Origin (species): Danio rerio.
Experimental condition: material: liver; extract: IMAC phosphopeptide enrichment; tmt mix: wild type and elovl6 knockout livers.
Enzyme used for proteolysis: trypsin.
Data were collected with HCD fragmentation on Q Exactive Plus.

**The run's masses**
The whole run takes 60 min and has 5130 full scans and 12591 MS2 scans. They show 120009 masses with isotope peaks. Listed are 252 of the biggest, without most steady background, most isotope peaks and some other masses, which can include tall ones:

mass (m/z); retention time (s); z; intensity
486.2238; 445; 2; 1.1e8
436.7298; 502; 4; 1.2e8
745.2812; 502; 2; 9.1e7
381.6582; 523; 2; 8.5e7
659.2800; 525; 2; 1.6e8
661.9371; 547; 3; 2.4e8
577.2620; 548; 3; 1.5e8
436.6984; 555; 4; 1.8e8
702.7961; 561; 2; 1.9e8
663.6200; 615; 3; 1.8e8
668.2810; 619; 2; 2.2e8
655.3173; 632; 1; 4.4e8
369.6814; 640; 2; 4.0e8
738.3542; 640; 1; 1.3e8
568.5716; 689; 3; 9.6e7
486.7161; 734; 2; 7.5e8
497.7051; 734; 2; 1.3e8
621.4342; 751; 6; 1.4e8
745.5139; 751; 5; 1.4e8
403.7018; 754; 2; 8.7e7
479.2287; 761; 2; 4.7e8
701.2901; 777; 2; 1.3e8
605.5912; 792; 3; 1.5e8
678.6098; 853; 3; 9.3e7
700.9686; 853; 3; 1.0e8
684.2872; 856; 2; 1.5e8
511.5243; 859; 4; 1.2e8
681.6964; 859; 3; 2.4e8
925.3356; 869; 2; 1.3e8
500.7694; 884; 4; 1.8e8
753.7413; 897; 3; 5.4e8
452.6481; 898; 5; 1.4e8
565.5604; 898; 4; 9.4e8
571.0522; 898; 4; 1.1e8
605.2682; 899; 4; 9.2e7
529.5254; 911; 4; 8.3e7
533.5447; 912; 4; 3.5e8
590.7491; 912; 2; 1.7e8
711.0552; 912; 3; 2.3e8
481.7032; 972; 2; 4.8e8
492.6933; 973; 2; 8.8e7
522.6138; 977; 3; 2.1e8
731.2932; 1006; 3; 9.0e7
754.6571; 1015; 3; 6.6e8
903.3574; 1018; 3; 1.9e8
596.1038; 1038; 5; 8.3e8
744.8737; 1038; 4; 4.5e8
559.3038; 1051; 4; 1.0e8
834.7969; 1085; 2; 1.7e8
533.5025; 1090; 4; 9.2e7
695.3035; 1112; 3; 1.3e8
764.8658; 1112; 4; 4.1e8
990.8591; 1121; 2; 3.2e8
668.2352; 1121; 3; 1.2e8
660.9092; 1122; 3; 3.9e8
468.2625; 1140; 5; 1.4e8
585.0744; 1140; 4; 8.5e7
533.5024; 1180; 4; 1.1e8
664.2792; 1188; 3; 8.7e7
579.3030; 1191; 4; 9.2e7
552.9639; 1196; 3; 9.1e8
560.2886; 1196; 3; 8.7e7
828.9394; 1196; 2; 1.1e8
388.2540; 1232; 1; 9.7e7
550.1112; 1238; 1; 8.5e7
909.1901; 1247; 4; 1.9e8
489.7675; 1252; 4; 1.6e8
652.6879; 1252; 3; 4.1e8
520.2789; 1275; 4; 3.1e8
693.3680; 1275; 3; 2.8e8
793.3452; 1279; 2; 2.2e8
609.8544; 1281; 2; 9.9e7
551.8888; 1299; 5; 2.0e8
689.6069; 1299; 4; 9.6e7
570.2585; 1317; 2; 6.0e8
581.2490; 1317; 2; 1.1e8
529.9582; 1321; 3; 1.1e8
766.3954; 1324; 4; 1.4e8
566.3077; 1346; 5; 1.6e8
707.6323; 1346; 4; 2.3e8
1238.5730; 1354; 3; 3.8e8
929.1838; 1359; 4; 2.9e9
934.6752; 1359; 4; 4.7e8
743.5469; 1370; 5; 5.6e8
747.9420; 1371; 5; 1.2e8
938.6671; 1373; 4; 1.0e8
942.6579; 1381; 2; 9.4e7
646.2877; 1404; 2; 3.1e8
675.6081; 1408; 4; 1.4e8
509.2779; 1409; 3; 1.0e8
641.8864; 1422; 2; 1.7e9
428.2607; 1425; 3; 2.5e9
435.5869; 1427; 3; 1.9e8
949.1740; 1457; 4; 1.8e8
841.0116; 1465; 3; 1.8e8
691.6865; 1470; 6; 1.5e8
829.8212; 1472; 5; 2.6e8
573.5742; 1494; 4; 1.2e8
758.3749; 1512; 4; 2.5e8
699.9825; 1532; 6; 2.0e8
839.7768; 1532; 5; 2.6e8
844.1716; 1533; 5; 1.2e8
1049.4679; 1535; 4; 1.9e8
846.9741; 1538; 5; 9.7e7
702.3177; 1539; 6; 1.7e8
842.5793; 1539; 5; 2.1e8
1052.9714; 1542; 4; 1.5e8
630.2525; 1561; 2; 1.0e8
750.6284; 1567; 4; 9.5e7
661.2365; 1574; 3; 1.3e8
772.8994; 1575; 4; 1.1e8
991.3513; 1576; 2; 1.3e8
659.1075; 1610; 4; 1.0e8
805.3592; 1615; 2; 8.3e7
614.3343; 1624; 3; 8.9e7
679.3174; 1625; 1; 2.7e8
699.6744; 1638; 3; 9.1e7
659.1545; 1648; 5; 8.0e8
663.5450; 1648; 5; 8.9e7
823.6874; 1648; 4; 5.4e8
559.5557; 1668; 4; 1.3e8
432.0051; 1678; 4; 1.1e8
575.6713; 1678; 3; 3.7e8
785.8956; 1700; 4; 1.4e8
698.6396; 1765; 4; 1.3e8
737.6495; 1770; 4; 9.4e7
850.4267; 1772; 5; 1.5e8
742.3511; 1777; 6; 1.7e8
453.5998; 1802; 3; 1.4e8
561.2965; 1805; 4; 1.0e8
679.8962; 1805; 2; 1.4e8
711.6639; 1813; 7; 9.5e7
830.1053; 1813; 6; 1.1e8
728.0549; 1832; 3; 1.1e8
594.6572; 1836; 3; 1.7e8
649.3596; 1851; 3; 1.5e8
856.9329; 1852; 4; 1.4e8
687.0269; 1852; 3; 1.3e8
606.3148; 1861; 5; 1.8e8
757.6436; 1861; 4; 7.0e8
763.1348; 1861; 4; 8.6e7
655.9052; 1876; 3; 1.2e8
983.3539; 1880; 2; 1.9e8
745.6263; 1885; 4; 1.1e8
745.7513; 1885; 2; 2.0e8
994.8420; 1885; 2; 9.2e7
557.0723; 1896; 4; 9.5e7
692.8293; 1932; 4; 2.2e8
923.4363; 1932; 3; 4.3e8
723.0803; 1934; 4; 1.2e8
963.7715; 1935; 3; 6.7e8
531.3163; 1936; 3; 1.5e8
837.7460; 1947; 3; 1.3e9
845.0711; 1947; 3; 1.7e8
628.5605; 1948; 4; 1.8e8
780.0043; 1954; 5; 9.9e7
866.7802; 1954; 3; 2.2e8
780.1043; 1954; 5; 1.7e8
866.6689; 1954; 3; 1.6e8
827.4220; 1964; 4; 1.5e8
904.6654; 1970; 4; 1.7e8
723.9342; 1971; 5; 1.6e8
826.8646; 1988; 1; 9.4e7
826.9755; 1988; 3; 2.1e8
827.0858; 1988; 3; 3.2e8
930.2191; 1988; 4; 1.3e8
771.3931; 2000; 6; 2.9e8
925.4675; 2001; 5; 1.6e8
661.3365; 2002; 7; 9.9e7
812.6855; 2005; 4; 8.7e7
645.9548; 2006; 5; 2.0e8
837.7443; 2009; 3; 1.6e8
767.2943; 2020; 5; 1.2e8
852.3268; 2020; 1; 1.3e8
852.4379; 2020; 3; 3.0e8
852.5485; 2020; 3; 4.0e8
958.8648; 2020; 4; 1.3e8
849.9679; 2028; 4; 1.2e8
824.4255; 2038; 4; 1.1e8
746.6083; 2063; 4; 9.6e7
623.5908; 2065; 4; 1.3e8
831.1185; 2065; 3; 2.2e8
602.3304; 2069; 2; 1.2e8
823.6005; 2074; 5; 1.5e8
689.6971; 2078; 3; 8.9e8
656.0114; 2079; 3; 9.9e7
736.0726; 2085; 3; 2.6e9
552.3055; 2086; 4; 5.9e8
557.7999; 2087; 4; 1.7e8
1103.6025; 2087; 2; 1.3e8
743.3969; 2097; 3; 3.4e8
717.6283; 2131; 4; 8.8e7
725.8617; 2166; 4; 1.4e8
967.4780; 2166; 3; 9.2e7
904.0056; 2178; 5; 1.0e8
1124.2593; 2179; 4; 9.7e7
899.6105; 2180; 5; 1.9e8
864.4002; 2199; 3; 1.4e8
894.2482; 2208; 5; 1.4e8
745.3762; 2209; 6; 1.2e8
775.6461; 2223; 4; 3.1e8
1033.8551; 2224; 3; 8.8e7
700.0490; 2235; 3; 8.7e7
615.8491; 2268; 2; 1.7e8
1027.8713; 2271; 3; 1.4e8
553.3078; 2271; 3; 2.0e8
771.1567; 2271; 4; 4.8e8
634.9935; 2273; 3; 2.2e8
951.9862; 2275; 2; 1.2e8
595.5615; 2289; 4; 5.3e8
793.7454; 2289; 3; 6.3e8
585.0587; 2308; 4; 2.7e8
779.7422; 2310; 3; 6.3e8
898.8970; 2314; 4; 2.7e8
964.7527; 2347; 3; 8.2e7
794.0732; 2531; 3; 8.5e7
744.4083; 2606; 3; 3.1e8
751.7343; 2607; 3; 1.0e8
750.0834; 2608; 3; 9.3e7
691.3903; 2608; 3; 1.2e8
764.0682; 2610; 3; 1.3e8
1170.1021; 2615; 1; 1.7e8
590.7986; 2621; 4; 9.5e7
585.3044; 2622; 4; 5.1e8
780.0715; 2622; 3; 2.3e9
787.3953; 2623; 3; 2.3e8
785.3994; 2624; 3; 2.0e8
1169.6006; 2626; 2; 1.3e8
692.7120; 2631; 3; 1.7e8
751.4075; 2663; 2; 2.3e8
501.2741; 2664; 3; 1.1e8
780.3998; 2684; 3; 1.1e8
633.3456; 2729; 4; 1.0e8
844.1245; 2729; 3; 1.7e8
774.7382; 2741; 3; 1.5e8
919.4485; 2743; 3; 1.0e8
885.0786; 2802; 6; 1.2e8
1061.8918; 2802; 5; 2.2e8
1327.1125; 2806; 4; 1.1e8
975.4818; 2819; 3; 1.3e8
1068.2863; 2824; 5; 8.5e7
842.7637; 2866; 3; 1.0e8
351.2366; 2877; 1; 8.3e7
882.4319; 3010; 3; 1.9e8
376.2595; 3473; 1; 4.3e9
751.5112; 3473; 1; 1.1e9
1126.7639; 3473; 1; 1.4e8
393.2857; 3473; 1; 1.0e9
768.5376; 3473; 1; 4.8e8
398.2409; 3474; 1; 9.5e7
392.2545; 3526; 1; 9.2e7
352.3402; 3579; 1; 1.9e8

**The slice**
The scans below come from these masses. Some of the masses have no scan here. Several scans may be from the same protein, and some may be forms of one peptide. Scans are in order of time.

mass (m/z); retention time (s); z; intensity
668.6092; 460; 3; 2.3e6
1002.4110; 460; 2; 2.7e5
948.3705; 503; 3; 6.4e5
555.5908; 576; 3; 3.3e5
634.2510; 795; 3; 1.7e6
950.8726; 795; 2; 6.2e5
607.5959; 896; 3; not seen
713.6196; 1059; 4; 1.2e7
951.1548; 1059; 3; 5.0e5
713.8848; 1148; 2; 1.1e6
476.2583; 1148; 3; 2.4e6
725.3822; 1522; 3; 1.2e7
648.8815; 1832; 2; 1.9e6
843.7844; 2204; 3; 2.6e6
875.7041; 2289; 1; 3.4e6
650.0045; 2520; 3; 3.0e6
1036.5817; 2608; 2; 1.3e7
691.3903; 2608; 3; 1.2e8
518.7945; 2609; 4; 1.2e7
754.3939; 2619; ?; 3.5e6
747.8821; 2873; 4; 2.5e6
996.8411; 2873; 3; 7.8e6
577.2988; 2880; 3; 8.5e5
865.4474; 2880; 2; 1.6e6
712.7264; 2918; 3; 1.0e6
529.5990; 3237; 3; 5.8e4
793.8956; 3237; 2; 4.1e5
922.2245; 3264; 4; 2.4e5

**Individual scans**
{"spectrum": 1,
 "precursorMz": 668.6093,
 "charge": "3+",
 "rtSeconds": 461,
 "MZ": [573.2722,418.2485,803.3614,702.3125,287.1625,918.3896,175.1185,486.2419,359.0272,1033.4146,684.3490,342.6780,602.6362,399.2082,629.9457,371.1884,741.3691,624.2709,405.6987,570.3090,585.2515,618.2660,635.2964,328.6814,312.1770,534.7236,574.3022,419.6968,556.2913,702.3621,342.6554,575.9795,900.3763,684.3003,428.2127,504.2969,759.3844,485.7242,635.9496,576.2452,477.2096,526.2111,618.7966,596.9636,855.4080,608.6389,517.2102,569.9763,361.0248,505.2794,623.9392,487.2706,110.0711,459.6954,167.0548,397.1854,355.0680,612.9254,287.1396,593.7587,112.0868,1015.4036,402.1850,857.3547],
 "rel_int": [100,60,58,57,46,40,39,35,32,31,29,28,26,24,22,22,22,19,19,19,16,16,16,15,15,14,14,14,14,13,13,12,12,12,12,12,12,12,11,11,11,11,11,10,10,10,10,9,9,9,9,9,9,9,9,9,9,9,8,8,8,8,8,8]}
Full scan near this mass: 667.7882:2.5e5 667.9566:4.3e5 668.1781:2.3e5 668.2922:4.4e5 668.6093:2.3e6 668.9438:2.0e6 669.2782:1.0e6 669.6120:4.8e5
Annotated peaks:
175.1185,y1 +R
312.1770,y2 +H
399.2082,y3 +S
486.2419,y4 +S
573.2722,y5 +S
287.1396,y5 2+
702.3125,y6 +E
803.3614,y7 +T
402.1850,y7 2+
918.3896,y8 +D
459.6954,y8 2+
1033.4146,y9 +D
517.2102,y9 2+
418.2485,b2 +[+229.1629]-ST
505.2794,b3 +S
857.3547,b6 +S[+79.9663]QG
684.3003,y6-H2O
342.6554,y6-H2O 2+
900.3763,y8-H2O
1015.4036,y9-H2O
487.2706,b3-H2O
574.3022,b4-H3PO4
702.3621,b5-H3PO4
759.3844,b6-H3PO4
635.9496,prec-H3PO4 3+
110.0711,imm H
112.0868,imm R-NH3
Rank 1: [+229.1629]-STSS[+79.9663]QGNDDTESSSHR
Estimated confidence: probable, 90%
Could also be: [+229.1629]-STS[+79.9663]SQGNDDTESSSHR (unlikely, 10%)
From: PHD finger protein 6 isoform X1 (phf6, A0AC58H5P3)

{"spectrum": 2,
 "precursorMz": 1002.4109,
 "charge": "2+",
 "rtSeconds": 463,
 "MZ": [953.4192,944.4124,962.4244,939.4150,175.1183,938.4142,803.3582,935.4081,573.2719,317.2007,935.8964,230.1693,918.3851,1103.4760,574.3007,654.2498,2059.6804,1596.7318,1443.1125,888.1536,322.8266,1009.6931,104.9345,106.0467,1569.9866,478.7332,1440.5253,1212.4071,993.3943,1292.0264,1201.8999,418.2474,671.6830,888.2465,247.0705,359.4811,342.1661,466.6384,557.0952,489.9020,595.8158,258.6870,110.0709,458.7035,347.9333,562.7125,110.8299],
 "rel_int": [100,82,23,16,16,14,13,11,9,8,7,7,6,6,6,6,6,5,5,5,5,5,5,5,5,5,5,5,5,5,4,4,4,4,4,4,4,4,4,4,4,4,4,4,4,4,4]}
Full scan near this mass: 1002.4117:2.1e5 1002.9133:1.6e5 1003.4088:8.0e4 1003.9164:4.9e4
Annotated peaks:
175.1183,y1 +R
573.2719,y5
803.3582,y7 +TE
918.3851,y8 +D
317.2007,b1 +[+229.1629]-S
418.2474,b2 +T
574.3007,b4-H3PO4
1103.4760,b9-H3PO4
953.4192,prec-H3PO4 2+
993.3943,prec-H2O 2+
110.0709,imm H
230.1693,whole tag
Rank 1: [+229.1629]-STSS[+79.9663]QGNDDTESSSHR
Estimated confidence: possible, 50%
Could also be: [+229.1629]-STS[+79.9663]SQGNDDTESSSHR (possible, 40%)
From: PHD finger protein 6 isoform X1 (phf6, A0AC58H5P3)

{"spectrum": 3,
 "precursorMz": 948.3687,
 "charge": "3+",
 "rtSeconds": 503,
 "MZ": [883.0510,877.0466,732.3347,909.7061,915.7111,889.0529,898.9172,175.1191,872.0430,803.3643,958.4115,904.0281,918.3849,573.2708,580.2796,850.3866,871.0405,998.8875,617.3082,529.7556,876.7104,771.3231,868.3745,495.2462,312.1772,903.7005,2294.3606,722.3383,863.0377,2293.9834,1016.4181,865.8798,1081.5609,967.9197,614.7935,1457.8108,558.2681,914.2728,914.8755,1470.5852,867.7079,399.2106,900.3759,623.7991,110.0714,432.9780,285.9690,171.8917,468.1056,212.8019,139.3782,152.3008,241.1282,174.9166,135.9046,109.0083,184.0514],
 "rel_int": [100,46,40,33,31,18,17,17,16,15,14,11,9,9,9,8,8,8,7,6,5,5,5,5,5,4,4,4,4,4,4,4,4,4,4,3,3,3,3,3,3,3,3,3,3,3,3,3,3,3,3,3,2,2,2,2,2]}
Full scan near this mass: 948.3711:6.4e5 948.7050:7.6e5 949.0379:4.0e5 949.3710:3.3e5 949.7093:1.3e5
Relative to scan 1, the neutral mass is about 839.28 Da heavier. The peaks in common include scan 1's y1, y2, y3, y5, y7 and y8.
Annotated peaks:
175.1191,y1 +R
312.1772,y2 +H
399.2106,y3 +S
573.2708,y5 +SS
803.3643,y7 +TE
918.3849,y8 +D
617.3082,b4
732.3347,b5 +D
495.2462,b7 2+ +TR
900.3759,y8-H2O
529.7556,b8-H3PO4 2+
580.2796,b9-H3PO4 2+
623.7991,b10-H3PO4 2+
771.3231,b12-H3PO4 2+
915.7111,prec-H3PO4 3+
110.0714,imm H
Rank 1: [+229.1629]-GQSDDTRS[+79.9663]TSS[+79.9663]QGNDDTESSSHR
Estimated confidence: likely, 75%
Could also be: [+229.1629]-GQSDDTRS[+79.9663]TS[+79.9663]SQGNDDTESSSHR (unlikely, 15%)
From: PHD finger protein 6 isoform X1 (phf6, A0AC58H5P3)

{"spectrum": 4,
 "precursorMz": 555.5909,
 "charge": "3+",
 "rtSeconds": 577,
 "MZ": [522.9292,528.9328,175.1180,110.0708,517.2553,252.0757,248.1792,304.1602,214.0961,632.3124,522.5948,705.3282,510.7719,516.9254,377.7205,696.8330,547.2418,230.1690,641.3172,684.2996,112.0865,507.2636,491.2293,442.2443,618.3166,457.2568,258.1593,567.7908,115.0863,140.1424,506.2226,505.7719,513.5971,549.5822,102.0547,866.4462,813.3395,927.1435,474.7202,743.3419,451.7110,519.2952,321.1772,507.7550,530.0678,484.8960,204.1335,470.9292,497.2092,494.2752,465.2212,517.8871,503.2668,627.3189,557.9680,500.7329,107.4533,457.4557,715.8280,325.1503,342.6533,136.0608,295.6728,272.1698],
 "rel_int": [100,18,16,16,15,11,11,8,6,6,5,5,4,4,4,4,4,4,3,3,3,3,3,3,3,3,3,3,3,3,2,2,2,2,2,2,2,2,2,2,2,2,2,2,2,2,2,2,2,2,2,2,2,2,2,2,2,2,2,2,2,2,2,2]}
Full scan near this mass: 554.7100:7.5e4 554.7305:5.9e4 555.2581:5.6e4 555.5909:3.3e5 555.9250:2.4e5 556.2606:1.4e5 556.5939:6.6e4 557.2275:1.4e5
Annotated peaks:
175.1180,y1 +R
304.1602,y2 +E
547.2418,y4 +NE
684.2996,y5 +H
342.6533,y5 2+
813.3395,y6 +E
258.1593,b2 2+ +[+229.1629]-ER
491.2293,b6 2+
321.1772,b4-H3PO4 2+
377.7205,b5-H3PO4 2+
442.2443,b6-H3PO4 2+
510.7719,b7-H3PO4 2+
567.7908,b8-H3PO4 2+
632.3124,b9-H3PO4 2+
696.8330,b10-H3PO4 2+
522.9292,prec-H3PO4 3+
549.5822,prec-H2O 3+
102.0547,imm E
110.0708,imm H
112.0865,imm R-NH3
230.1690,whole tag
Rank 1: [+229.1629]-ERGS[+79.9663]LEHNEER
Estimated confidence: confident, 99%
Could also be: none close
From: Uncharacterized protein ccdc136b isoform X1 (ccdc136b, A0A8M2BBU7)

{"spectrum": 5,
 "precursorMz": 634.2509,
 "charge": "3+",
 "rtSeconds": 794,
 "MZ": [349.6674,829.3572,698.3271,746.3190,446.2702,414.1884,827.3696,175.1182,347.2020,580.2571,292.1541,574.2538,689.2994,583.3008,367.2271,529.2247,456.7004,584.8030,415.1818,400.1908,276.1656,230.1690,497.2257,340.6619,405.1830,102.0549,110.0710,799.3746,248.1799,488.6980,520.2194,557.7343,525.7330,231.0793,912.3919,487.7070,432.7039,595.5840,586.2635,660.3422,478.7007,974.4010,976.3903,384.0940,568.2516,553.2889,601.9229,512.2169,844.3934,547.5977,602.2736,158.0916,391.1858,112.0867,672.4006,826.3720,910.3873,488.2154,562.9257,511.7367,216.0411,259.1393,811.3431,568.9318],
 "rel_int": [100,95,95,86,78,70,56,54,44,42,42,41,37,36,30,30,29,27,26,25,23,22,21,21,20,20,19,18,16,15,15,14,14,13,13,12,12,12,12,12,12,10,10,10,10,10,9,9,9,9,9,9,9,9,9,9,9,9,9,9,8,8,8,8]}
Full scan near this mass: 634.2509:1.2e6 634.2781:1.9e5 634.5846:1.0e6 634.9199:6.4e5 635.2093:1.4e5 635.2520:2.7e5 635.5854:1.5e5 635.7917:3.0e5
Annotated peaks:
175.1182,y1 +R
276.1656,y2 +T
347.2020,y3 +A
446.2702,y4 +V
689.2994,y5 +Y[+79.9663]
746.3190,y6 +G
367.2271,b1 +[+229.1629]-H
583.3008,b3 +TD
292.1541,b3 2+
698.3271,b4 +D
349.6674,b4 2+
827.3696,b5 +E
414.1884,b5 2+
974.4010,b6 +M[+15.9949]
487.7070,b6 2+
158.0916,y1-NH3
259.1393,y2-NH3
829.3572,y7-H3PO4
415.1818,y7-H3PO4 2+
976.3903,y8-H3PO4
488.6980,y8-H3PO4 2+
340.6619,b4-H2O 2+
405.1830,b5-H2O 2+
478.7007,b6-H2O 2+
529.2247,b7-H3PO4 2+
557.7343,b8-H3PO4 2+
799.3746,a5
102.0549,imm E
110.0710,imm H
112.0867,imm R-NH3
216.0411,imm Y(ph)
230.1690,whole tag
Rank 1: [+229.1629]-HTDDEM[+15.9949]T[+79.9663]GY[+79.9663]VATR
Estimated confidence: confident, 99%
Could also be: none close
From: Mitogen-activated protein kinase 14A (mapk14a, Q9DGE2)

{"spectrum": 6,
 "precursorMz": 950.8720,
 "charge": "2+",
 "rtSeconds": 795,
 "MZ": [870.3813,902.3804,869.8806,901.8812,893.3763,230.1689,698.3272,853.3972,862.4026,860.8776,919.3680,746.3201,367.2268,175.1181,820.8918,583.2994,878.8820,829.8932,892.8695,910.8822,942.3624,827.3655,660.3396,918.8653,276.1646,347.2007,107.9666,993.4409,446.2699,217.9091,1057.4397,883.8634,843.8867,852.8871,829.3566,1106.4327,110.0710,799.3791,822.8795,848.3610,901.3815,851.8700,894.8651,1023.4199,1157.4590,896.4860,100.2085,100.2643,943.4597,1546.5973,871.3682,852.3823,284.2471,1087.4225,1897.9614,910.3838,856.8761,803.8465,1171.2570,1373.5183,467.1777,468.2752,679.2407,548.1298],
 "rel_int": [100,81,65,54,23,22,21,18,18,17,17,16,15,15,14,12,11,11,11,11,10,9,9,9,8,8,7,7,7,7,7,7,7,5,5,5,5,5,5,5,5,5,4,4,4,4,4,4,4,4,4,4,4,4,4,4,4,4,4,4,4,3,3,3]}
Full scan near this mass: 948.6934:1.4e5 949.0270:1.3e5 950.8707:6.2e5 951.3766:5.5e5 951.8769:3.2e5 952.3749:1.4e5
Same neutral mass as scan 5, in a different charge state and at about the same time. Shared peaks include scan 5's b3, b4, b5, y1, y2, y3, y4 and y6.
Annotated peaks:
175.1181,y1 +R
276.1646,y2 +T
347.2007,y3 +A
446.2699,y4 +V
746.3201,y6 +GY[+79.9663]
367.2268,b1 +[+229.1629]-H
468.2752,b2 +T
583.2994,b3 +D
698.3272,b4 +D
827.3655,b5 +E
829.3566,y7-H3PO4
1057.4397,b7-H3PO4
679.2407,b9-H3PO4 2+
799.3791,a5
901.8812,prec-H3PO4 2+
918.8653,prec-CH4SO 2+
942.3624,prec-NH3 2+
110.0710,imm H
230.1689,whole tag
902.3804,prec-H3PO4 2+ 13C
919.3680,prec-CH4SO 2+ 13C
Rank 1: [+229.1629]-HTDDEM[+15.9949]T[+79.9663]GY[+79.9663]VATR
Estimated confidence: confident, 99%
Could also be: none close
From: Mitogen-activated protein kinase 14A (mapk14a, Q9DGE2)

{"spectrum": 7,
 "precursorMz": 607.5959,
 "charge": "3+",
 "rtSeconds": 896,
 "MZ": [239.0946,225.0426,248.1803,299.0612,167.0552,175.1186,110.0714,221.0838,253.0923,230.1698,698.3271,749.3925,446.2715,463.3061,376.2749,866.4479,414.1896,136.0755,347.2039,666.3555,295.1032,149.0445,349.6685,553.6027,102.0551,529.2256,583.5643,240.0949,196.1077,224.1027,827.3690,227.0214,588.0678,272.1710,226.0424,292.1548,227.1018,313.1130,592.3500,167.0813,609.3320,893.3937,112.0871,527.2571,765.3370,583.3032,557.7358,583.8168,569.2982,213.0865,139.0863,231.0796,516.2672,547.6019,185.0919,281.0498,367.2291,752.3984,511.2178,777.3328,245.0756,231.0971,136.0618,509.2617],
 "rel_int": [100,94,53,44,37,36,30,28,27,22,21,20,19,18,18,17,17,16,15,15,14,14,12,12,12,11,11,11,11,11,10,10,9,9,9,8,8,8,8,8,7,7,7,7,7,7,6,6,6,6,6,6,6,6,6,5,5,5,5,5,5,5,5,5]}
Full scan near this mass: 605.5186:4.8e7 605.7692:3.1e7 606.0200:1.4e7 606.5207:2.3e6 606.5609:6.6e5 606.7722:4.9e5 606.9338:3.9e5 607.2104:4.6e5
Against scan 6, this peptide measures about 79.96 Da lighter. Recurring here: that scan's b1, b3, b4, b5, y1, y3 and y4. Shifted by that mass: that scan's y6 to 666.3555.
Annotated peaks:
175.1186,y1 +R
347.2039,y3 +AT
446.2715,y4 +V
609.3320,y5 +Y
666.3555,y6 +G
367.2291,b1 +[+229.1629]-H
583.3032,b3 +TD
292.1548,b3 2+
698.3271,b4 +D
349.6685,b4 2+
827.3690,b5 +E
414.1896,b5 2+
749.3925,y7-H3PO4
529.2256,b7-H3PO4 2+
557.7358,b8-H3PO4 2+
102.0551,imm E
110.0714,imm H
112.0871,imm R-NH3
136.0755,imm Y
230.1698,whole tag
Rank 1: [+229.1629]-HTDDEM[+15.9949]T[+79.9663]GYVATR
Estimated confidence: confident, 99%
Could also be: none close
From: Mitogen-activated protein kinase 14A (mapk14a, Q9DGE2)

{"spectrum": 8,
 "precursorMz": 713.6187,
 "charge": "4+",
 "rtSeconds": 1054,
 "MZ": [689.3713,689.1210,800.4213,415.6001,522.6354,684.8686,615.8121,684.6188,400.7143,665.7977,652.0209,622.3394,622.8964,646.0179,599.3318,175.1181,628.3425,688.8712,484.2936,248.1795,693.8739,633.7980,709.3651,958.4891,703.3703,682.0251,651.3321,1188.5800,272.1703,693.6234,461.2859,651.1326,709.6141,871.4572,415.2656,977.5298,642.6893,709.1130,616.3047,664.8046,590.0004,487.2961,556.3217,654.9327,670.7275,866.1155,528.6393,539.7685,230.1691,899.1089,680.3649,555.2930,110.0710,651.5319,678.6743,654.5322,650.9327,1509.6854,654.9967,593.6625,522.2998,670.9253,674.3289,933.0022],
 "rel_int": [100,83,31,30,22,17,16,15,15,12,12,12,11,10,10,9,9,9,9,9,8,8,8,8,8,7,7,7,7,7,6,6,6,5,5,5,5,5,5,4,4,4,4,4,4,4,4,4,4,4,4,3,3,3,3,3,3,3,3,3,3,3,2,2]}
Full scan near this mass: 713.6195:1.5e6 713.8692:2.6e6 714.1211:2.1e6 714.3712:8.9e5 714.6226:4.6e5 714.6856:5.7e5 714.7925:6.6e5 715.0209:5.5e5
Annotated peaks:
175.1181,y1 +R
487.2961,y4 +NVV
703.3703,y6 +SE
800.4213,y7 +P
400.7143,y7 2+
871.4572,y8 +A
958.4891,y9 +S
1188.5800,y11 +TE
622.8964,b5 2+
415.6001,b5 3+
461.2859,b6 3+ +H
555.2930,b8 3+ +S[+79.9663]D
1509.6854,y14-H3PO4
977.5298,b12-H3PO4 2+
689.1210,prec-H3PO4 4+
709.1130,prec-H2O 4+
709.3651,prec-NH3 4+
110.0710,imm H
230.1691,whole tag
689.3713,prec-H3PO4 4+ 13C
709.6141,prec-NH3 4+ 13C
Rank 1: [+229.1629]-K[+229.1629]GQK[+229.1629]DHS[+79.9663]DTESAPSENVVR
Estimated confidence: probable, 95%
Could also be: none close
From: [histone H3]-trimethyl-L-lysine(27) demethylase (kdm6a, F1Q597)

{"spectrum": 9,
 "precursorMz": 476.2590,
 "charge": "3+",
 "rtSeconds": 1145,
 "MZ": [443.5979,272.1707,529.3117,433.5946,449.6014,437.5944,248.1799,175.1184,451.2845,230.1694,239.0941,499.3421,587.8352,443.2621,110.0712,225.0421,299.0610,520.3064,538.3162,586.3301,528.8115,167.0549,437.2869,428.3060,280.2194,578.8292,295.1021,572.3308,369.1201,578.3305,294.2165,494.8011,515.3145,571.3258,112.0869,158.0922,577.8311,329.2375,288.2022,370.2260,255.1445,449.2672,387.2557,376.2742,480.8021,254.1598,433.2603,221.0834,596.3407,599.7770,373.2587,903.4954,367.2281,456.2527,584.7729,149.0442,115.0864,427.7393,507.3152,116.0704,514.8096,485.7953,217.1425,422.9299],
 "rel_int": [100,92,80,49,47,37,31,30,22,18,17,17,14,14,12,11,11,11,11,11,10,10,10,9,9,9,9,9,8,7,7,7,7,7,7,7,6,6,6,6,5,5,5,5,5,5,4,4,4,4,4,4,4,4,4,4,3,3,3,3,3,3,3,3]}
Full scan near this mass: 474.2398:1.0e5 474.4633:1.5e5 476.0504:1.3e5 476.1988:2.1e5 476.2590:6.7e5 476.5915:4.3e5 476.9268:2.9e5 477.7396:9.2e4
Annotated peaks:
175.1184,y1 +R
272.1707,y2 +P
294.2165,b1 2+ +[+229.1629]-K[+229.1629]
387.2557,b2 2+ +W
451.2845,b3 2+ +Q
494.8011,b4 2+ +S
158.0922,y1-NH3
254.1598,y2-H2O
255.1445,y2-NH3
485.7953,b4-H2O 2+
529.3117,b5-H3PO4 2+
443.5979,prec-H3PO4 3+
112.0869,imm R-NH3
230.1694,whole tag
Rank 1: [+229.1629]-K[+229.1629]WQSS[+79.9663]PR
Estimated confidence: confident, 98%
Could also be: none close
From: Nucleoporin p58/p45 isoform X1 (nup58, A0AC58IQ05)

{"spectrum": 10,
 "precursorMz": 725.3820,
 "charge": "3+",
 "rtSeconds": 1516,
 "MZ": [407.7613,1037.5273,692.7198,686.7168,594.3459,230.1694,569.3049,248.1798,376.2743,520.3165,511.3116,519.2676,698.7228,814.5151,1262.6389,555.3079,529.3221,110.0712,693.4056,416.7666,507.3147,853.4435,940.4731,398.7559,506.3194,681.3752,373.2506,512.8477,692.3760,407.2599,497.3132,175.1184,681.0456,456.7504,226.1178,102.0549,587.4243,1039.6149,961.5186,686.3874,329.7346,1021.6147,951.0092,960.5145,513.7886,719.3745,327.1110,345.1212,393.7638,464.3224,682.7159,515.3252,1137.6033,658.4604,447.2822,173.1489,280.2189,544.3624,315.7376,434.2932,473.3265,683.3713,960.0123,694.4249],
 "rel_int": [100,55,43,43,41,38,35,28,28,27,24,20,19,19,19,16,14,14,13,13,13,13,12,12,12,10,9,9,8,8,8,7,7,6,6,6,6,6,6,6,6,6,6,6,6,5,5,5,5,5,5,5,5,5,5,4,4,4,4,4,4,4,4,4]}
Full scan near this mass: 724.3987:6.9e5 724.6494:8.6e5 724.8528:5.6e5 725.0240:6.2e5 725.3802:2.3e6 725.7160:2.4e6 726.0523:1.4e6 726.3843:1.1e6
Annotated peaks:
376.2743,y1 +K[+229.1629]
507.3147,y2 +M
594.3459,y3 +S
853.4435,y5 +C[+57.0215]V
940.4731,y6 +S
1037.5273,y7 +P
519.2676,y7 2+
1262.6389,y9 +PQ
587.4243,b1 +[+229.1629]-K[+229.1629]
658.4604,b2 +A
329.7346,b2 2+
373.2506,b3 2+ +S
456.7504,b4 2+ +S[+79.9663]
1137.6033,b6 +PQ
569.3049,b6 2+
814.5151,b4-H3PO4
407.7613,b4-H3PO4 2+
520.3165,b6-H3PO4 2+
692.3760,b9-H3PO4 2+
692.7198,prec-H3PO4 3+
719.3745,prec-H2O 3+
226.1178,PQ internal
327.1110,PSC[+57.0215]-H2O internal
345.1212,PSC[+57.0215] internal
230.1694,whole tag
Rank 1: [+229.1629]-K[+229.1629]ASS[+79.9663]PQPSC[+57.0215]VSMK[+229.1629]
Estimated confidence: confident, 98%
Could also be: none close
From: NACHT, LRR and PYD domains-containing protein 3 isoform X1 (LOC100333840, A0AB32T3Y6)

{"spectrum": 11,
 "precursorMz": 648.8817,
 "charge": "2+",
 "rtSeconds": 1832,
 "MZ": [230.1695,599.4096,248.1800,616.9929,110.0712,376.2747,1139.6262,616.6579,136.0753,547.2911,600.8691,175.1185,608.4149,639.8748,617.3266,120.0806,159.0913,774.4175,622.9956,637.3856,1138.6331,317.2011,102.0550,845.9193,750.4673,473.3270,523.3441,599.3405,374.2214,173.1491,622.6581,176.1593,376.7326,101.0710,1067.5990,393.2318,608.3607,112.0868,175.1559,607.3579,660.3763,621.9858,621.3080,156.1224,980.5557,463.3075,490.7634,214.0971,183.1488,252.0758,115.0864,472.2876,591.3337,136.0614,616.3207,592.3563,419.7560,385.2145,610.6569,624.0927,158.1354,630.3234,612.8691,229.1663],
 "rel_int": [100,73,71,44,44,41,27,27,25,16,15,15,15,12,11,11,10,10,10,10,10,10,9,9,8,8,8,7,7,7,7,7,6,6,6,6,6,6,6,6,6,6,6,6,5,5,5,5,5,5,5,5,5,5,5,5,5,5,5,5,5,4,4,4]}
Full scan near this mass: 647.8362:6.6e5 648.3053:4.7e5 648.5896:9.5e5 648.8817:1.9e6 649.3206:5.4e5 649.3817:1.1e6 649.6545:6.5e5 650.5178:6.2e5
Annotated peaks:
376.2747,y1 +K[+229.1629]
523.3441,y2 +F
637.3856,y3 +N
750.4673,y4 +I
980.5557,y6 +TE
317.2011,b1 +[+229.1629]-S
547.2911,b3 +TE
660.3763,b4 +I
774.4175,b5 +N
639.8748,prec-H2O 2+
102.0550,imm E
120.0806,imm F
230.1695,whole tag
Rank 1: [+229.1629]-STEINFK[+229.1629]
Estimated confidence: confident, 98%
Could also be: none close
From: Fatty acid-binding protein 3, muscle and heart (fabp3, Q8UVG7)

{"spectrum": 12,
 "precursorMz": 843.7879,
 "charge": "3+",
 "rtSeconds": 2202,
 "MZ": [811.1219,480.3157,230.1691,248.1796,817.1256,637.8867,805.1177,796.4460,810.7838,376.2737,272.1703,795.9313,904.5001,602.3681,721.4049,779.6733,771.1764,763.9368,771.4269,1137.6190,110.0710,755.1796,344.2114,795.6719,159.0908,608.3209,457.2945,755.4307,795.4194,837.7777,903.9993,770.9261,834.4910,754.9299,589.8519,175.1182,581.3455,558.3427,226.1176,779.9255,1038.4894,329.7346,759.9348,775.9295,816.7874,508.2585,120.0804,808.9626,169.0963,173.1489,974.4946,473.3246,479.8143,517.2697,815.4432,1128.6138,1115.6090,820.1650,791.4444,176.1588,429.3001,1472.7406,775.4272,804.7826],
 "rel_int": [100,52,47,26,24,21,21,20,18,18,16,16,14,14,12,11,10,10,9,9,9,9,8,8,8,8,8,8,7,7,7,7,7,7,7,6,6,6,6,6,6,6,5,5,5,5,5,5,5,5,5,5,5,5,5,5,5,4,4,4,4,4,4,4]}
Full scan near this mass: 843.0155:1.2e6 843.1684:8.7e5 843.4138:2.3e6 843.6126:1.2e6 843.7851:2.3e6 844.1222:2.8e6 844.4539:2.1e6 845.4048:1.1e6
Annotated peaks:
376.2737,y1 +K[+229.1629]
602.3681,y3 +PE
480.3157,y4 2+ +K[+229.1629]
581.3455,y6 2+ +SD
637.8867,y7 2+ +L
808.9626,y10 2+ +LND
344.2114,b1 +[+229.1629]-N
457.2945,b2 +L
558.3427,b3 +T
815.4432,b6-H3PO4
1472.7406,b12-H3PO4
429.3001,a2
811.1219,prec-H3PO4 3+
837.7777,prec-H2O 3+
230.1691,whole tag
Rank 1: [+229.1629]-NLTS[+79.9663]TSLNDLSDK[+229.1629]PEK[+229.1629]
Estimated confidence: possible, 55%
Could also be: [+229.1629]-NLTSTS[+79.9663]LNDLSDK[+229.1629]PEK[+229.1629] (unlikely, 25%); [+229.1629]-NLTST[+79.9663]SLNDLSDK[+229.1629]PEK[+229.1629] (unlikely, 15%)
From: Anion exchange protein (slc4a4b, F1QD14)

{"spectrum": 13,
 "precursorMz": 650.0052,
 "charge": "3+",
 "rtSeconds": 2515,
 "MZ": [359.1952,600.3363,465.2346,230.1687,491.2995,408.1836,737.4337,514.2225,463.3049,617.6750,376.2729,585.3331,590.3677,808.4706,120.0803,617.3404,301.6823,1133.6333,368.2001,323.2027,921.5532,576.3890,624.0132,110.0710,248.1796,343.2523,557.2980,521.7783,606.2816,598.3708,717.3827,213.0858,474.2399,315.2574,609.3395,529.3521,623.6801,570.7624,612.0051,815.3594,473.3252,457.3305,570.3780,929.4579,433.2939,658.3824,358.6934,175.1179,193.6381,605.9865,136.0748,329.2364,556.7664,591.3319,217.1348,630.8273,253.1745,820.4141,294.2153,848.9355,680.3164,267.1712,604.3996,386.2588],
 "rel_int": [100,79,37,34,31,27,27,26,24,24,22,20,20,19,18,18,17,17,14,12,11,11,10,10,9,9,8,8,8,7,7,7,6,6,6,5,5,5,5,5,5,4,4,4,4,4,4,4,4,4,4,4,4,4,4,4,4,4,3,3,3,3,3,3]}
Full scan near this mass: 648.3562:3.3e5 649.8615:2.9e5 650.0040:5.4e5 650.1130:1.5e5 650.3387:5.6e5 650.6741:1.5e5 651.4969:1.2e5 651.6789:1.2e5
Annotated peaks:
491.2995,y2 +K[+229.1629]D
590.3677,y3 +V
737.4337,y4 +F
808.4706,y5 +A
921.5532,y6 +I
1133.6333,y8 +PD
193.6381,b1 2+ +[+229.1629]-R
267.1712,b2 2+ +F
815.3594,b4 +S[+79.9663]D
408.1836,b4 2+
514.2225,b6 2+ +PD
570.7624,b7 2+ +I
606.2816,b8 2+ +A
301.6823,b3-H3PO4 2+
717.3827,b4-H3PO4
359.1952,b4-H3PO4 2+
929.4579,b6-H3PO4
465.2346,b6-H3PO4 2+
521.7783,b7-H3PO4 2+
557.2980,b8-H3PO4 2+
630.8273,b9-H3PO4 2+
617.3404,prec-H3PO4 3+
213.0858,DP internal
457.3305,VK[+229.1629] internal
604.3996,FVK[+229.1629] internal
120.0803,imm F
230.1687,whole tag
617.6750,prec-H3PO4 3+ 13C
Rank 1: [+229.1629]-RFS[+79.9663]DPDIAFVK[+229.1629]D
Estimated confidence: confident, 99%
Could also be: none close
From: Unconventional myosin-IXb isoform X1 (si:zfos-588f8.1, A0AB32TFS6)

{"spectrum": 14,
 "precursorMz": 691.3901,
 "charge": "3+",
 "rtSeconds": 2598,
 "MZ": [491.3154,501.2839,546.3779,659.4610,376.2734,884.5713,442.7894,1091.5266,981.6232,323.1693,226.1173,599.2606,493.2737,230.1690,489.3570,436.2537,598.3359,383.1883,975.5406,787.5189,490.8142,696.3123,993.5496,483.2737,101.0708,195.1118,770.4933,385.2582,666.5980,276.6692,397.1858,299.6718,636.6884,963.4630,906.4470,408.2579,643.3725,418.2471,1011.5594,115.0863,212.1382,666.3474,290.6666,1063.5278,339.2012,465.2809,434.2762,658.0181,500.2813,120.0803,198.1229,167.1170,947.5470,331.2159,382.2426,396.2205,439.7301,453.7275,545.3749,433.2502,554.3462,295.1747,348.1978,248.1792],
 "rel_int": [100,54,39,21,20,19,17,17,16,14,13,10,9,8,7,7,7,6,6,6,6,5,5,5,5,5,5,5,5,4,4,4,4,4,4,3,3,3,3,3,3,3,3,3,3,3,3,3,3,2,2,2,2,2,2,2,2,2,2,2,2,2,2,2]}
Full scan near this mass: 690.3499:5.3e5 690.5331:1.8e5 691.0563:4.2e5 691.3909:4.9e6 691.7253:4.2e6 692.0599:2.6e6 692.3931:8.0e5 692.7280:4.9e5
Annotated peaks:
376.2734,y1 +K[+229.1629]
489.3570,y2 +L
546.3779,y3 +G
659.4610,y4 +L
787.5189,y5 +Q
884.5713,y6 +P
442.7894,y6 2+
981.6232,y7 +P
491.3154,y7 2+
331.2159,b1 +[+229.1629]-T
418.2471,b2 +S
599.2606,b3 +T[+79.9663]
696.3123,b4 +P
906.4470,b6 +PL
963.4630,b7 +G
1091.5266,b8 +Q
770.4933,y5-NH3
434.2762,y6-NH3 2+
501.2839,b3-H3PO4
598.3359,b4-H3PO4
993.5496,b8-H3PO4
1063.5278,a8
167.1170,PP-CO internal
195.1118,PP internal
198.1229,QP-CO internal
226.1173,QP internal
323.1693,QPP internal
339.2012,PQL internal
396.2205,PLGQ internal
436.2537,PPQL internal
493.2737,PPLGQ internal
101.0708,imm Q
230.1690,whole tag
Rank 1: [+229.1629]-TST[+79.9663]PPLGQPPQLGLK[+229.1629]
Estimated confidence: probable, 95%
Could also be: none close
From: Eukaryotic translation initiation factor 4 gamma 2 (eif4g2a, Q5KTT7)

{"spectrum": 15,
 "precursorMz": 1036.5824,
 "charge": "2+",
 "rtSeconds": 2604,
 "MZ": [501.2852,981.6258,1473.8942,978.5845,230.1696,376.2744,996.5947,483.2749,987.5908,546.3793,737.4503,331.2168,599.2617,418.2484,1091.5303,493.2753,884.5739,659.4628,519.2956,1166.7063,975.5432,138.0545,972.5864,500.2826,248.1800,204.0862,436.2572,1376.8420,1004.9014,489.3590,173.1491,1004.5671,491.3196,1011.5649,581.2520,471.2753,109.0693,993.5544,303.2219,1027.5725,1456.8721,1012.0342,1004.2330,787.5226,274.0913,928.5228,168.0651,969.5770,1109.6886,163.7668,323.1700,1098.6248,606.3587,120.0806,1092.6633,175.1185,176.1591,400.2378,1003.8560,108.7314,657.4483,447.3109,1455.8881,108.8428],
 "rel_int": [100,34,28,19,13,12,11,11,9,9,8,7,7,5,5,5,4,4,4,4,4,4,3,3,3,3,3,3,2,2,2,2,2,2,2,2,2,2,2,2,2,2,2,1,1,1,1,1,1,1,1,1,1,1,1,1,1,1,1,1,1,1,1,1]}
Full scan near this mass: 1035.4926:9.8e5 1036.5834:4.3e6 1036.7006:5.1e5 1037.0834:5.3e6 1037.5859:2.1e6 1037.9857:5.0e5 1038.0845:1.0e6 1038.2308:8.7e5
Same neutral mass as scan 14, at another charge and at about the same time. The peaks in common include scan 14's y1, y2, y3, y4, y5, y6, y7 and y7 2+.
Annotated peaks:
376.2744,y1 +K[+229.1629]
489.3590,y2 +L
546.3793,y3 +G
659.4628,y4 +L
787.5226,y5 +Q
884.5739,y6 +P
981.6258,y7 +P
491.3196,y7 2+
1109.6886,y8 +Q
1166.7063,y9 +G
1376.8420,y11 +PL
1473.8942,y12 +P
737.4503,y12 2+
331.2168,b1 +[+229.1629]-T
418.2484,b2 +S
599.2617,b3 +T[+79.9663]
1091.5303,b8
1092.6633,y8-NH3
1456.8721,y12-NH3
400.2378,b2-H2O
501.2852,b3-H3PO4
581.2520,b3-H2O
993.5544,b8-H3PO4
303.2219,a1
987.5908,prec-H3PO4 2+
1027.5725,prec-H2O 2+
323.1700,QPP internal
436.2572,PPQL internal
493.2753,PPLGQ internal
606.3587,PPQLGL internal
230.1696,whole tag
Rank 1: [+229.1629]-TST[+79.9663]PPLGQPPQLGLK[+229.1629]
Estimated confidence: probable, 95%
Could also be: none close
From: Eukaryotic translation initiation factor 4 gamma 2 (eif4g2a, Q5KTT7)

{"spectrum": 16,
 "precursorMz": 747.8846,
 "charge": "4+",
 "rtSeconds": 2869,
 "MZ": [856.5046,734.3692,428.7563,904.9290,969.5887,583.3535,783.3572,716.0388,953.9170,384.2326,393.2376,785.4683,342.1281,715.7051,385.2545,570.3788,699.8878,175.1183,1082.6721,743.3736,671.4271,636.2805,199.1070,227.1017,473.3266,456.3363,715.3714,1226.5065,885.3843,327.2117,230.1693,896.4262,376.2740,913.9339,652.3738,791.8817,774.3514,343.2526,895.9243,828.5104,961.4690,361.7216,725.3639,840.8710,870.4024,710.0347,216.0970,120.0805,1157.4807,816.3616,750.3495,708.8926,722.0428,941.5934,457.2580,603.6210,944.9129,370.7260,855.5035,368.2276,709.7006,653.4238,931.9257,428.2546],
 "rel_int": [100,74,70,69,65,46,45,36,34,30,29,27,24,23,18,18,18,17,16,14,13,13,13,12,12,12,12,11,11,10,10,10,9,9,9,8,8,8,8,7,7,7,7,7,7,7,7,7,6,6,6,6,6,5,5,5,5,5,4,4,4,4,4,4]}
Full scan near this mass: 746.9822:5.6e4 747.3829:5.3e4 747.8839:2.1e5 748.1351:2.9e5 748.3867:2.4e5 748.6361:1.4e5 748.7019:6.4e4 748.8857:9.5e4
Annotated peaks:
175.1183,y1 +R
385.2545,y3 +PL
583.3535,y5 +PT
750.3495,y6 +S[+79.9663]
783.3572,y13 2+
840.8710,y14 2+ +D
953.9170,y16 2+ +PE
636.2805,y16 3+
343.2526,b1 +[+229.1629]-L
456.3363,b2 +L
570.3788,b3 +N
671.4271,b4 +T
785.4683,b5 +N
856.5046,b6 +A
969.5887,b7 +L
1082.6721,b8 +I
368.2276,y3-NH3
652.3738,y6-H3PO4
734.3692,y13-H3PO4 2+
774.3514,y13-H2O 2+
791.8817,y14-H3PO4 2+
904.9290,y16-H3PO4 2+
944.9129,y16-H2O 2+
961.4690,y17-H3PO4 2+
828.5104,a6
941.5934,a7
743.3736,prec-H2O 4+
199.1070,PT internal
216.0970,NT internal
227.1017,PE internal
342.1281,PED internal
230.1693,whole tag
Rank 1: [+229.1629]-LLNTNALIPEDPSLC[+57.0215]SRDS[+79.9663]PTPLR
Estimated confidence: probable, 95%
Could also be: none close
From: Receptor-interacting protein 1 (ripk1l, Q0MSH9)

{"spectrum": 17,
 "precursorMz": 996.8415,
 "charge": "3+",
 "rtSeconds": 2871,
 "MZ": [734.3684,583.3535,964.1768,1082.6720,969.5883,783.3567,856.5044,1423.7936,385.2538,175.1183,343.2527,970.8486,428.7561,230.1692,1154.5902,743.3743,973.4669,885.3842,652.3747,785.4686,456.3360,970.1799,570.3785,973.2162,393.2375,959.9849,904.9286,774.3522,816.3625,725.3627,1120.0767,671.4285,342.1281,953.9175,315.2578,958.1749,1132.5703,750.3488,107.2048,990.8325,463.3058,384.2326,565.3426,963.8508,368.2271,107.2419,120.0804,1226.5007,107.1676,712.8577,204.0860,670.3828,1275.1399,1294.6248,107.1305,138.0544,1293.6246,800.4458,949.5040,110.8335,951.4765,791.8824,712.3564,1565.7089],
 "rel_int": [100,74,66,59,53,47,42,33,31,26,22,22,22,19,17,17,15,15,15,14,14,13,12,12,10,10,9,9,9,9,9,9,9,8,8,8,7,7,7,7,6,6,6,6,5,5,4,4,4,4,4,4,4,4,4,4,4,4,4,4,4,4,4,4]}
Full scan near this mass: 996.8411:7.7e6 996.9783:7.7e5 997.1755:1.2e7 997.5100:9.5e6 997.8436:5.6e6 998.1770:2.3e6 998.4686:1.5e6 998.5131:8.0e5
Same neutral mass as scan 16, at another charge and at about the same time. Shared peaks include scan 16's b7, b8, y1, y3, y5, y6, y13 2+ and y16 2+.
Annotated peaks:
175.1183,y1 +R
385.2538,y3 +PL
583.3535,y5 +PT
750.3488,y6 +S[+79.9663]
1565.7089,y13
783.3567,y13 2+
953.9175,y16 2+ +PED
343.2527,b1 +[+229.1629]-L
456.3360,b2 +L
570.3785,b3 +N
671.4285,b4 +T
785.4686,b5 +N
856.5044,b6 +A
969.5883,b7 +L
1082.6720,b8 +I
1423.7936,b11 +PED
1120.0767,b18 2+
368.2271,y3-NH3
565.3426,y5-H2O
652.3747,y6-H3PO4
734.3684,y13-H3PO4 2+
774.3522,y13-H2O 2+
791.8824,y14-H3PO4 2+
904.9286,y16-H3PO4 2+
1154.5902,b19-H3PO4 2+
1293.6246,b21-H2O 2+
315.2578,a1
964.1768,prec-H3PO4 3+
990.8325,prec-H2O 3+
342.1281,PED internal
230.1692,whole tag
Rank 1: [+229.1629]-LLNTNALIPEDPSLC[+57.0215]SRDS[+79.9663]PTPLR
Estimated confidence: confident, 98%
Could also be: none close
From: Receptor-interacting protein 1 (ripk1l, Q0MSH9)

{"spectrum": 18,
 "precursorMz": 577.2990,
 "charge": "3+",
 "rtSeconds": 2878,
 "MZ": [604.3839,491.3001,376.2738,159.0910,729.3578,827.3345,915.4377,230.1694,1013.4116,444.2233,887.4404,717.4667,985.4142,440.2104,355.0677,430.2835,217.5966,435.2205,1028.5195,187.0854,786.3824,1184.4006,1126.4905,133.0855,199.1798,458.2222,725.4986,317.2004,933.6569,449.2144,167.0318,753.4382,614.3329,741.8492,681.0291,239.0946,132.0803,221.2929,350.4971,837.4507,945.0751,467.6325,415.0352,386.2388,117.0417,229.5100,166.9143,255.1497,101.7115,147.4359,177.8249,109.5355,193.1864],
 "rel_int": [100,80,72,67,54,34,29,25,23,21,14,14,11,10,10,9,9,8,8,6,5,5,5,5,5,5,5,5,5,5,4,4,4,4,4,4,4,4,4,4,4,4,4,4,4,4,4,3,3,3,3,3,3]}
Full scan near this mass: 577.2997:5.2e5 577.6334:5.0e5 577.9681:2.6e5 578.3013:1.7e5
Annotated peaks:
376.2738,y1 +K[+229.1629]
491.3001,y2 +D
604.3839,y3 +I
717.4667,y4 +I
317.2004,b1 +[+229.1629]-S
430.2835,b2 +L
827.3345,b5 +S[+79.9663]DD
1013.4116,b6 +W
1126.4905,b7 +I
614.3329,b4-H3PO4
729.3578,b5-H3PO4
915.4377,b6-H3PO4
1028.5195,b7-H3PO4
985.4142,a6
159.0910,imm W
230.1694,whole tag
Rank 1: [+229.1629]-SLS[+79.9663]DDWIIDK[+229.1629]
Estimated confidence: confident, 99%
Could also be: none close
From: Nuclear VCP-like (nvl, Q803I9)

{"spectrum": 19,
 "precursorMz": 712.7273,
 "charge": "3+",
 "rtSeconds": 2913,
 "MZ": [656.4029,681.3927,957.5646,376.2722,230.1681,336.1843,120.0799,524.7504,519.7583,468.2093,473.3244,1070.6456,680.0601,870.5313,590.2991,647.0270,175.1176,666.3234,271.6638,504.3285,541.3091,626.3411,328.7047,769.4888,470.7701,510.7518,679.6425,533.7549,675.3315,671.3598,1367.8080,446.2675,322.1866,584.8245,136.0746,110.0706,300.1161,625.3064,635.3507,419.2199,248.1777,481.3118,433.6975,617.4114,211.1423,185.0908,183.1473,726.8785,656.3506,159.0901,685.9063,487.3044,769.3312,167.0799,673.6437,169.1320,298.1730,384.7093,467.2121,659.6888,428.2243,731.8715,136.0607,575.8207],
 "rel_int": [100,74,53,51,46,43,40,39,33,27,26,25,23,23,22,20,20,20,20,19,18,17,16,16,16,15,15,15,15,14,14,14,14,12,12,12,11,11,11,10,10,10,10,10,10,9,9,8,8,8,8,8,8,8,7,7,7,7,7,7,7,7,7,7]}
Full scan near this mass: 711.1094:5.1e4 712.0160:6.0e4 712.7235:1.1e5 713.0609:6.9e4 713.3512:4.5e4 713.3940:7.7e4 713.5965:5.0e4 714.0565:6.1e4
Annotated peaks:
175.1176,y1 +R
446.2675,y4 +TGL
656.4029,y6 +PI
328.7047,y6 2+
769.4888,y7 +L
870.5313,y8 +T
957.5646,y9 +S
1070.6456,y10 +L
1367.8080,y13 +PSI
769.3312,b4
433.6975,b5 2+ +P
533.7549,b7 2+ +SI
590.2991,b8 2+ +L
470.7701,y9-NH3 2+
271.6638,b3-H3PO4 2+
671.3598,b4-H3PO4
336.1843,b4-H3PO4 2+
384.7093,b5-H3PO4 2+
428.2243,b6-H3PO4 2+
468.2093,b6-H2O 2+
524.7504,b7-H2O 2+
541.3091,b8-H3PO4 2+
584.8245,b9-H3PO4 2+
635.3507,b10-H3PO4 2+
675.3315,b10-H2O 2+
731.8715,b11-H2O 2+
680.0601,prec-H3PO4 3+
167.0799,PS-H2O internal
183.1473,LP-CO internal
185.0908,PS internal
211.1423,LP internal
298.1730,PSI internal
230.1681,whole tag
Rank 1: [+229.1629]-RSS[+79.9663]EPSILSTLPITGLR
Estimated confidence: possible, 60%
Could also be: [+229.1629]-RS[+79.9663]SEPSILSTLPITGLR (unlikely, 35%)
From: T cell activation RhoGTPase activating protein b isoform 1 (tagapb, A0AB13A7S8)

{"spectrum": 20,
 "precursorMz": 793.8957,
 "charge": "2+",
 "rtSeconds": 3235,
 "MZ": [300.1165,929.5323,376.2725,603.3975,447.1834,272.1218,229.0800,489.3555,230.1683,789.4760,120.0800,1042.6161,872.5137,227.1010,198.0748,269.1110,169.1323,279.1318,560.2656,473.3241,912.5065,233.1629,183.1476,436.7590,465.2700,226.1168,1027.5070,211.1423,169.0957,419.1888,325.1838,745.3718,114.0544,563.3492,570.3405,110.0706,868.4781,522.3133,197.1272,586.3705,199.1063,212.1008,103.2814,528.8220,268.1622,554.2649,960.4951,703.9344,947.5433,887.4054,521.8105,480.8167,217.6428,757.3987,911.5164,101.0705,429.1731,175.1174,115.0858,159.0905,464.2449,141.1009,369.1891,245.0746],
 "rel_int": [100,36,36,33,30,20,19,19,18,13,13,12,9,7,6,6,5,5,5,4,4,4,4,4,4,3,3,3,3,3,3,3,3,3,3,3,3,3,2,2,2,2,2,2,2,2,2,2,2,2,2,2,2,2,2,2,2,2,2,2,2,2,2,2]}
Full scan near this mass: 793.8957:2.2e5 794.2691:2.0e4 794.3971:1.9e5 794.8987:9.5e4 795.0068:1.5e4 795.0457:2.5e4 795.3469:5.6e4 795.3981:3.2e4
Annotated peaks:
376.2725,y1 +K[+229.1629]
489.3555,y2 +L
603.3975,y3 +N
789.4760,y4 +W
1027.5070,y6 +GT[+79.9663]
114.0544,b1 +[+42.0106]-A
229.0800,b2 +D
300.1165,b3 +A
447.1834,b4 +F
560.2656,b5 +I
586.3705,y3-NH3
872.5137,y5-H3PO4
436.7590,y5-H3PO4 2+
929.5323,y6-H3PO4
465.2700,y6-H3PO4 2+
1042.6161,y7-H3PO4
521.8105,y7-H3PO4 2+
429.1731,b4-H2O
272.1218,a3
419.1888,a4
120.0800,imm F
159.0905,imm W
230.1683,whole tag
522.3133,y7-H3PO4 2+ 13C
Rank 1: [+42.0106]-ADAFIGT[+79.9663]WNLK[+229.1629]
Estimated confidence: confident, 99%
Could also be: none close
From: Fatty acid-binding protein 3, muscle and heart (fabp3, Q8UVG7)

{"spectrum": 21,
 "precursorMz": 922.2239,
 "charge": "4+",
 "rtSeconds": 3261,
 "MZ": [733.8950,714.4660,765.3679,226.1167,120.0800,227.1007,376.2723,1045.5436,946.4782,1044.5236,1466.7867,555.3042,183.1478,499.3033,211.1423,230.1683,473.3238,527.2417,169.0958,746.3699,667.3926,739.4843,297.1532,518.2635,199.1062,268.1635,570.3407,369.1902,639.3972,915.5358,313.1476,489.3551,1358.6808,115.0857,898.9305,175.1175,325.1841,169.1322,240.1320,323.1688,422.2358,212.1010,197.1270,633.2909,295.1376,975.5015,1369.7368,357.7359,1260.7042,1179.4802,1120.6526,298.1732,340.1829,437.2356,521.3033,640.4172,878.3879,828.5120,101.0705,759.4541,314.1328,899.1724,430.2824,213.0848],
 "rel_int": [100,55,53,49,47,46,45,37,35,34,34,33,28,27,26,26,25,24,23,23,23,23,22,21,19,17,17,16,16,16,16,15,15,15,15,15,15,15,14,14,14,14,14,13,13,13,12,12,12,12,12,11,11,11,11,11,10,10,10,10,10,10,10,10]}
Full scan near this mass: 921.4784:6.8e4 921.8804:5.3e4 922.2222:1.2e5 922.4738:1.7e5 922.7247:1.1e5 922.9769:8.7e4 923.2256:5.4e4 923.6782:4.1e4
Annotated peaks:
175.1175,y1 +R
518.2635,y5
633.2909,y6 +D
746.3699,y7 +L
946.4782,y9 +SL
1369.7368,y13
1466.7867,y14 +P
733.8950,y14 2+
430.2824,b2 +[+229.1629]-SI
765.3679,b5 +S[+79.9663]PA
975.5015,b7 +PL
1358.6808,b11
499.3033,b3-H3PO4
667.3926,b5-H3PO4
1044.5236,b8-H2O
1260.7042,b11-H3PO4
226.1167,APG internal
295.1376,SPQ-H2O internal
297.1532,PQA internal
298.1732,PLS internal
313.1476,SPQ internal
323.1688,PPQ internal
325.1841,PQV internal
422.2358,PPQV internal
521.3033,PPQVV internal
527.2417,PGSAVD internal
101.0705,imm Q
120.0800,imm F
230.1683,whole tag
Rank 1: [+229.1629]-SIS[+79.9663]PAPLSPQAPGSAVDFSTPPQVVSLLDNSAAR
Estimated confidence: probable, 90%
Could also be: none close
From: Uncharacterized protein cracdla isoform X1 (cracdla, A0AC58GFR4)

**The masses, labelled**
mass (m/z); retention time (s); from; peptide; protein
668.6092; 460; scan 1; [+229.1629]-STSS[+79.9663]QGNDDTESSSHR (site uncertain); phf6
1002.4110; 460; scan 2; [+229.1629]-STSS[+79.9663]QGNDDTESSSHR (site uncertain); phf6
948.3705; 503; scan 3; [+229.1629]-GQSDDTRS[+79.9663]TSS[+79.9663]QGNDDTESSSHR (site uncertain); phf6
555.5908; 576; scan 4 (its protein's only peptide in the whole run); [+229.1629]-ERGS[+79.9663]LEHNEER; ccdc136b (rests on one peptide)
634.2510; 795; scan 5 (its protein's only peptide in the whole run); [+229.1629]-HTDDEM[+15.9949]T[+79.9663]GY[+79.9663]VATR; mapk14a (rests on one peptide)
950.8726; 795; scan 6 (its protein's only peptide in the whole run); [+229.1629]-HTDDEM[+15.9949]T[+79.9663]GY[+79.9663]VATR; mapk14a (rests on one peptide)
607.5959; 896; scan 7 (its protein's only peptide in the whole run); [+229.1629]-HTDDEM[+15.9949]T[+79.9663]GYVATR; mapk14a (rests on one peptide)
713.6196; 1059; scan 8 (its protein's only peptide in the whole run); [+229.1629]-K[+229.1629]GQK[+229.1629]DHS[+79.9663]DTESAPSENVVR; kdm6a (rests on one peptide)
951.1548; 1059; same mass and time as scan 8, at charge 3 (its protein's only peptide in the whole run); [+229.1629]-K[+229.1629]GQK[+229.1629]DHS[+79.9663]DTESAPSENVVR; kdm6a (rests on one peptide)
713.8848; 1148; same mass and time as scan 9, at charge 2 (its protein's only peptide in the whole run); [+229.1629]-K[+229.1629]WQSS[+79.9663]PR; nup58 (rests on one peptide)
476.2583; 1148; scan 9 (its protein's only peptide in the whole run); [+229.1629]-K[+229.1629]WQSS[+79.9663]PR; nup58 (rests on one peptide)
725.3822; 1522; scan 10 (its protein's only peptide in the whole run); [+229.1629]-K[+229.1629]ASS[+79.9663]PQPSC[+57.0215]VSMK[+229.1629]; NACHT, LRR and PYD domains-containing protein 3 isoform X1 (A0AB32T3Y6) (rests on one peptide)
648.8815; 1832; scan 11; [+229.1629]-STEINFK[+229.1629]; fabp3
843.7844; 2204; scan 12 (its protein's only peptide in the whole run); [+229.1629]-NLTS[+79.9663]TSLNDLSDK[+229.1629]PEK[+229.1629] (site uncertain); slc4a4b (rests on one peptide)
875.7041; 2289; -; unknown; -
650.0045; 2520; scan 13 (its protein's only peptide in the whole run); [+229.1629]-RFS[+79.9663]DPDIAFVK[+229.1629]D; si:zfos-588f8.1 (rests on one peptide)
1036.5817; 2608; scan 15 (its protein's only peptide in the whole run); [+229.1629]-TST[+79.9663]PPLGQPPQLGLK[+229.1629]; eif4g2a (rests on one peptide)
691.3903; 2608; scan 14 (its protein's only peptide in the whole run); [+229.1629]-TST[+79.9663]PPLGQPPQLGLK[+229.1629]; eif4g2a (rests on one peptide)
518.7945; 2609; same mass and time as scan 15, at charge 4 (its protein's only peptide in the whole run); [+229.1629]-TST[+79.9663]PPLGQPPQLGLK[+229.1629]; eif4g2a (rests on one peptide)
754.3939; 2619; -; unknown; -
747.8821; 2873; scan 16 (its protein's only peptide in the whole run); [+229.1629]-LLNTNALIPEDPSLC[+57.0215]SRDS[+79.9663]PTPLR; ripk1l (rests on one peptide)
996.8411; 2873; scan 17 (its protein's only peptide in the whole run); [+229.1629]-LLNTNALIPEDPSLC[+57.0215]SRDS[+79.9663]PTPLR; ripk1l (rests on one peptide)
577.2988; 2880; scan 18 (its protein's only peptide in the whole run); [+229.1629]-SLS[+79.9663]DDWIIDK[+229.1629]; nvl (rests on one peptide)
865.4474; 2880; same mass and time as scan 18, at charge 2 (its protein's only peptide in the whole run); [+229.1629]-SLS[+79.9663]DDWIIDK[+229.1629]; nvl (rests on one peptide)
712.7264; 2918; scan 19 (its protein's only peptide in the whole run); [+229.1629]-RSS[+79.9663]EPSILSTLPITGLR (site uncertain); tagapb (rests on one peptide)
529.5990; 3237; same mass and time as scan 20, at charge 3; [+42.0106]-ADAFIGT[+79.9663]WNLK[+229.1629]; fabp3
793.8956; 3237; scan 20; [+42.0106]-ADAFIGT[+79.9663]WNLK[+229.1629]; fabp3
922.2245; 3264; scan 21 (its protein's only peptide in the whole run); [+229.1629]-SIS[+79.9663]PAPLSPQAPGSAVDFSTPPQVVSLLDNSAAR; cracdla (rests on one peptide)

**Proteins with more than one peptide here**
- Scans 1, 2 and 3: 2 peptides of PHD finger protein 6 isoform X1 (phf6, A0AC58H5P3). These scans cover residues 185-207 of its 376 residues.
- Scans 11 and 20: 2 peptides of Fatty acid-binding protein 3, muscle and heart (fabp3, Q8UVG7). These scans cover residues 2-12 and 60-66 of its 133 residues.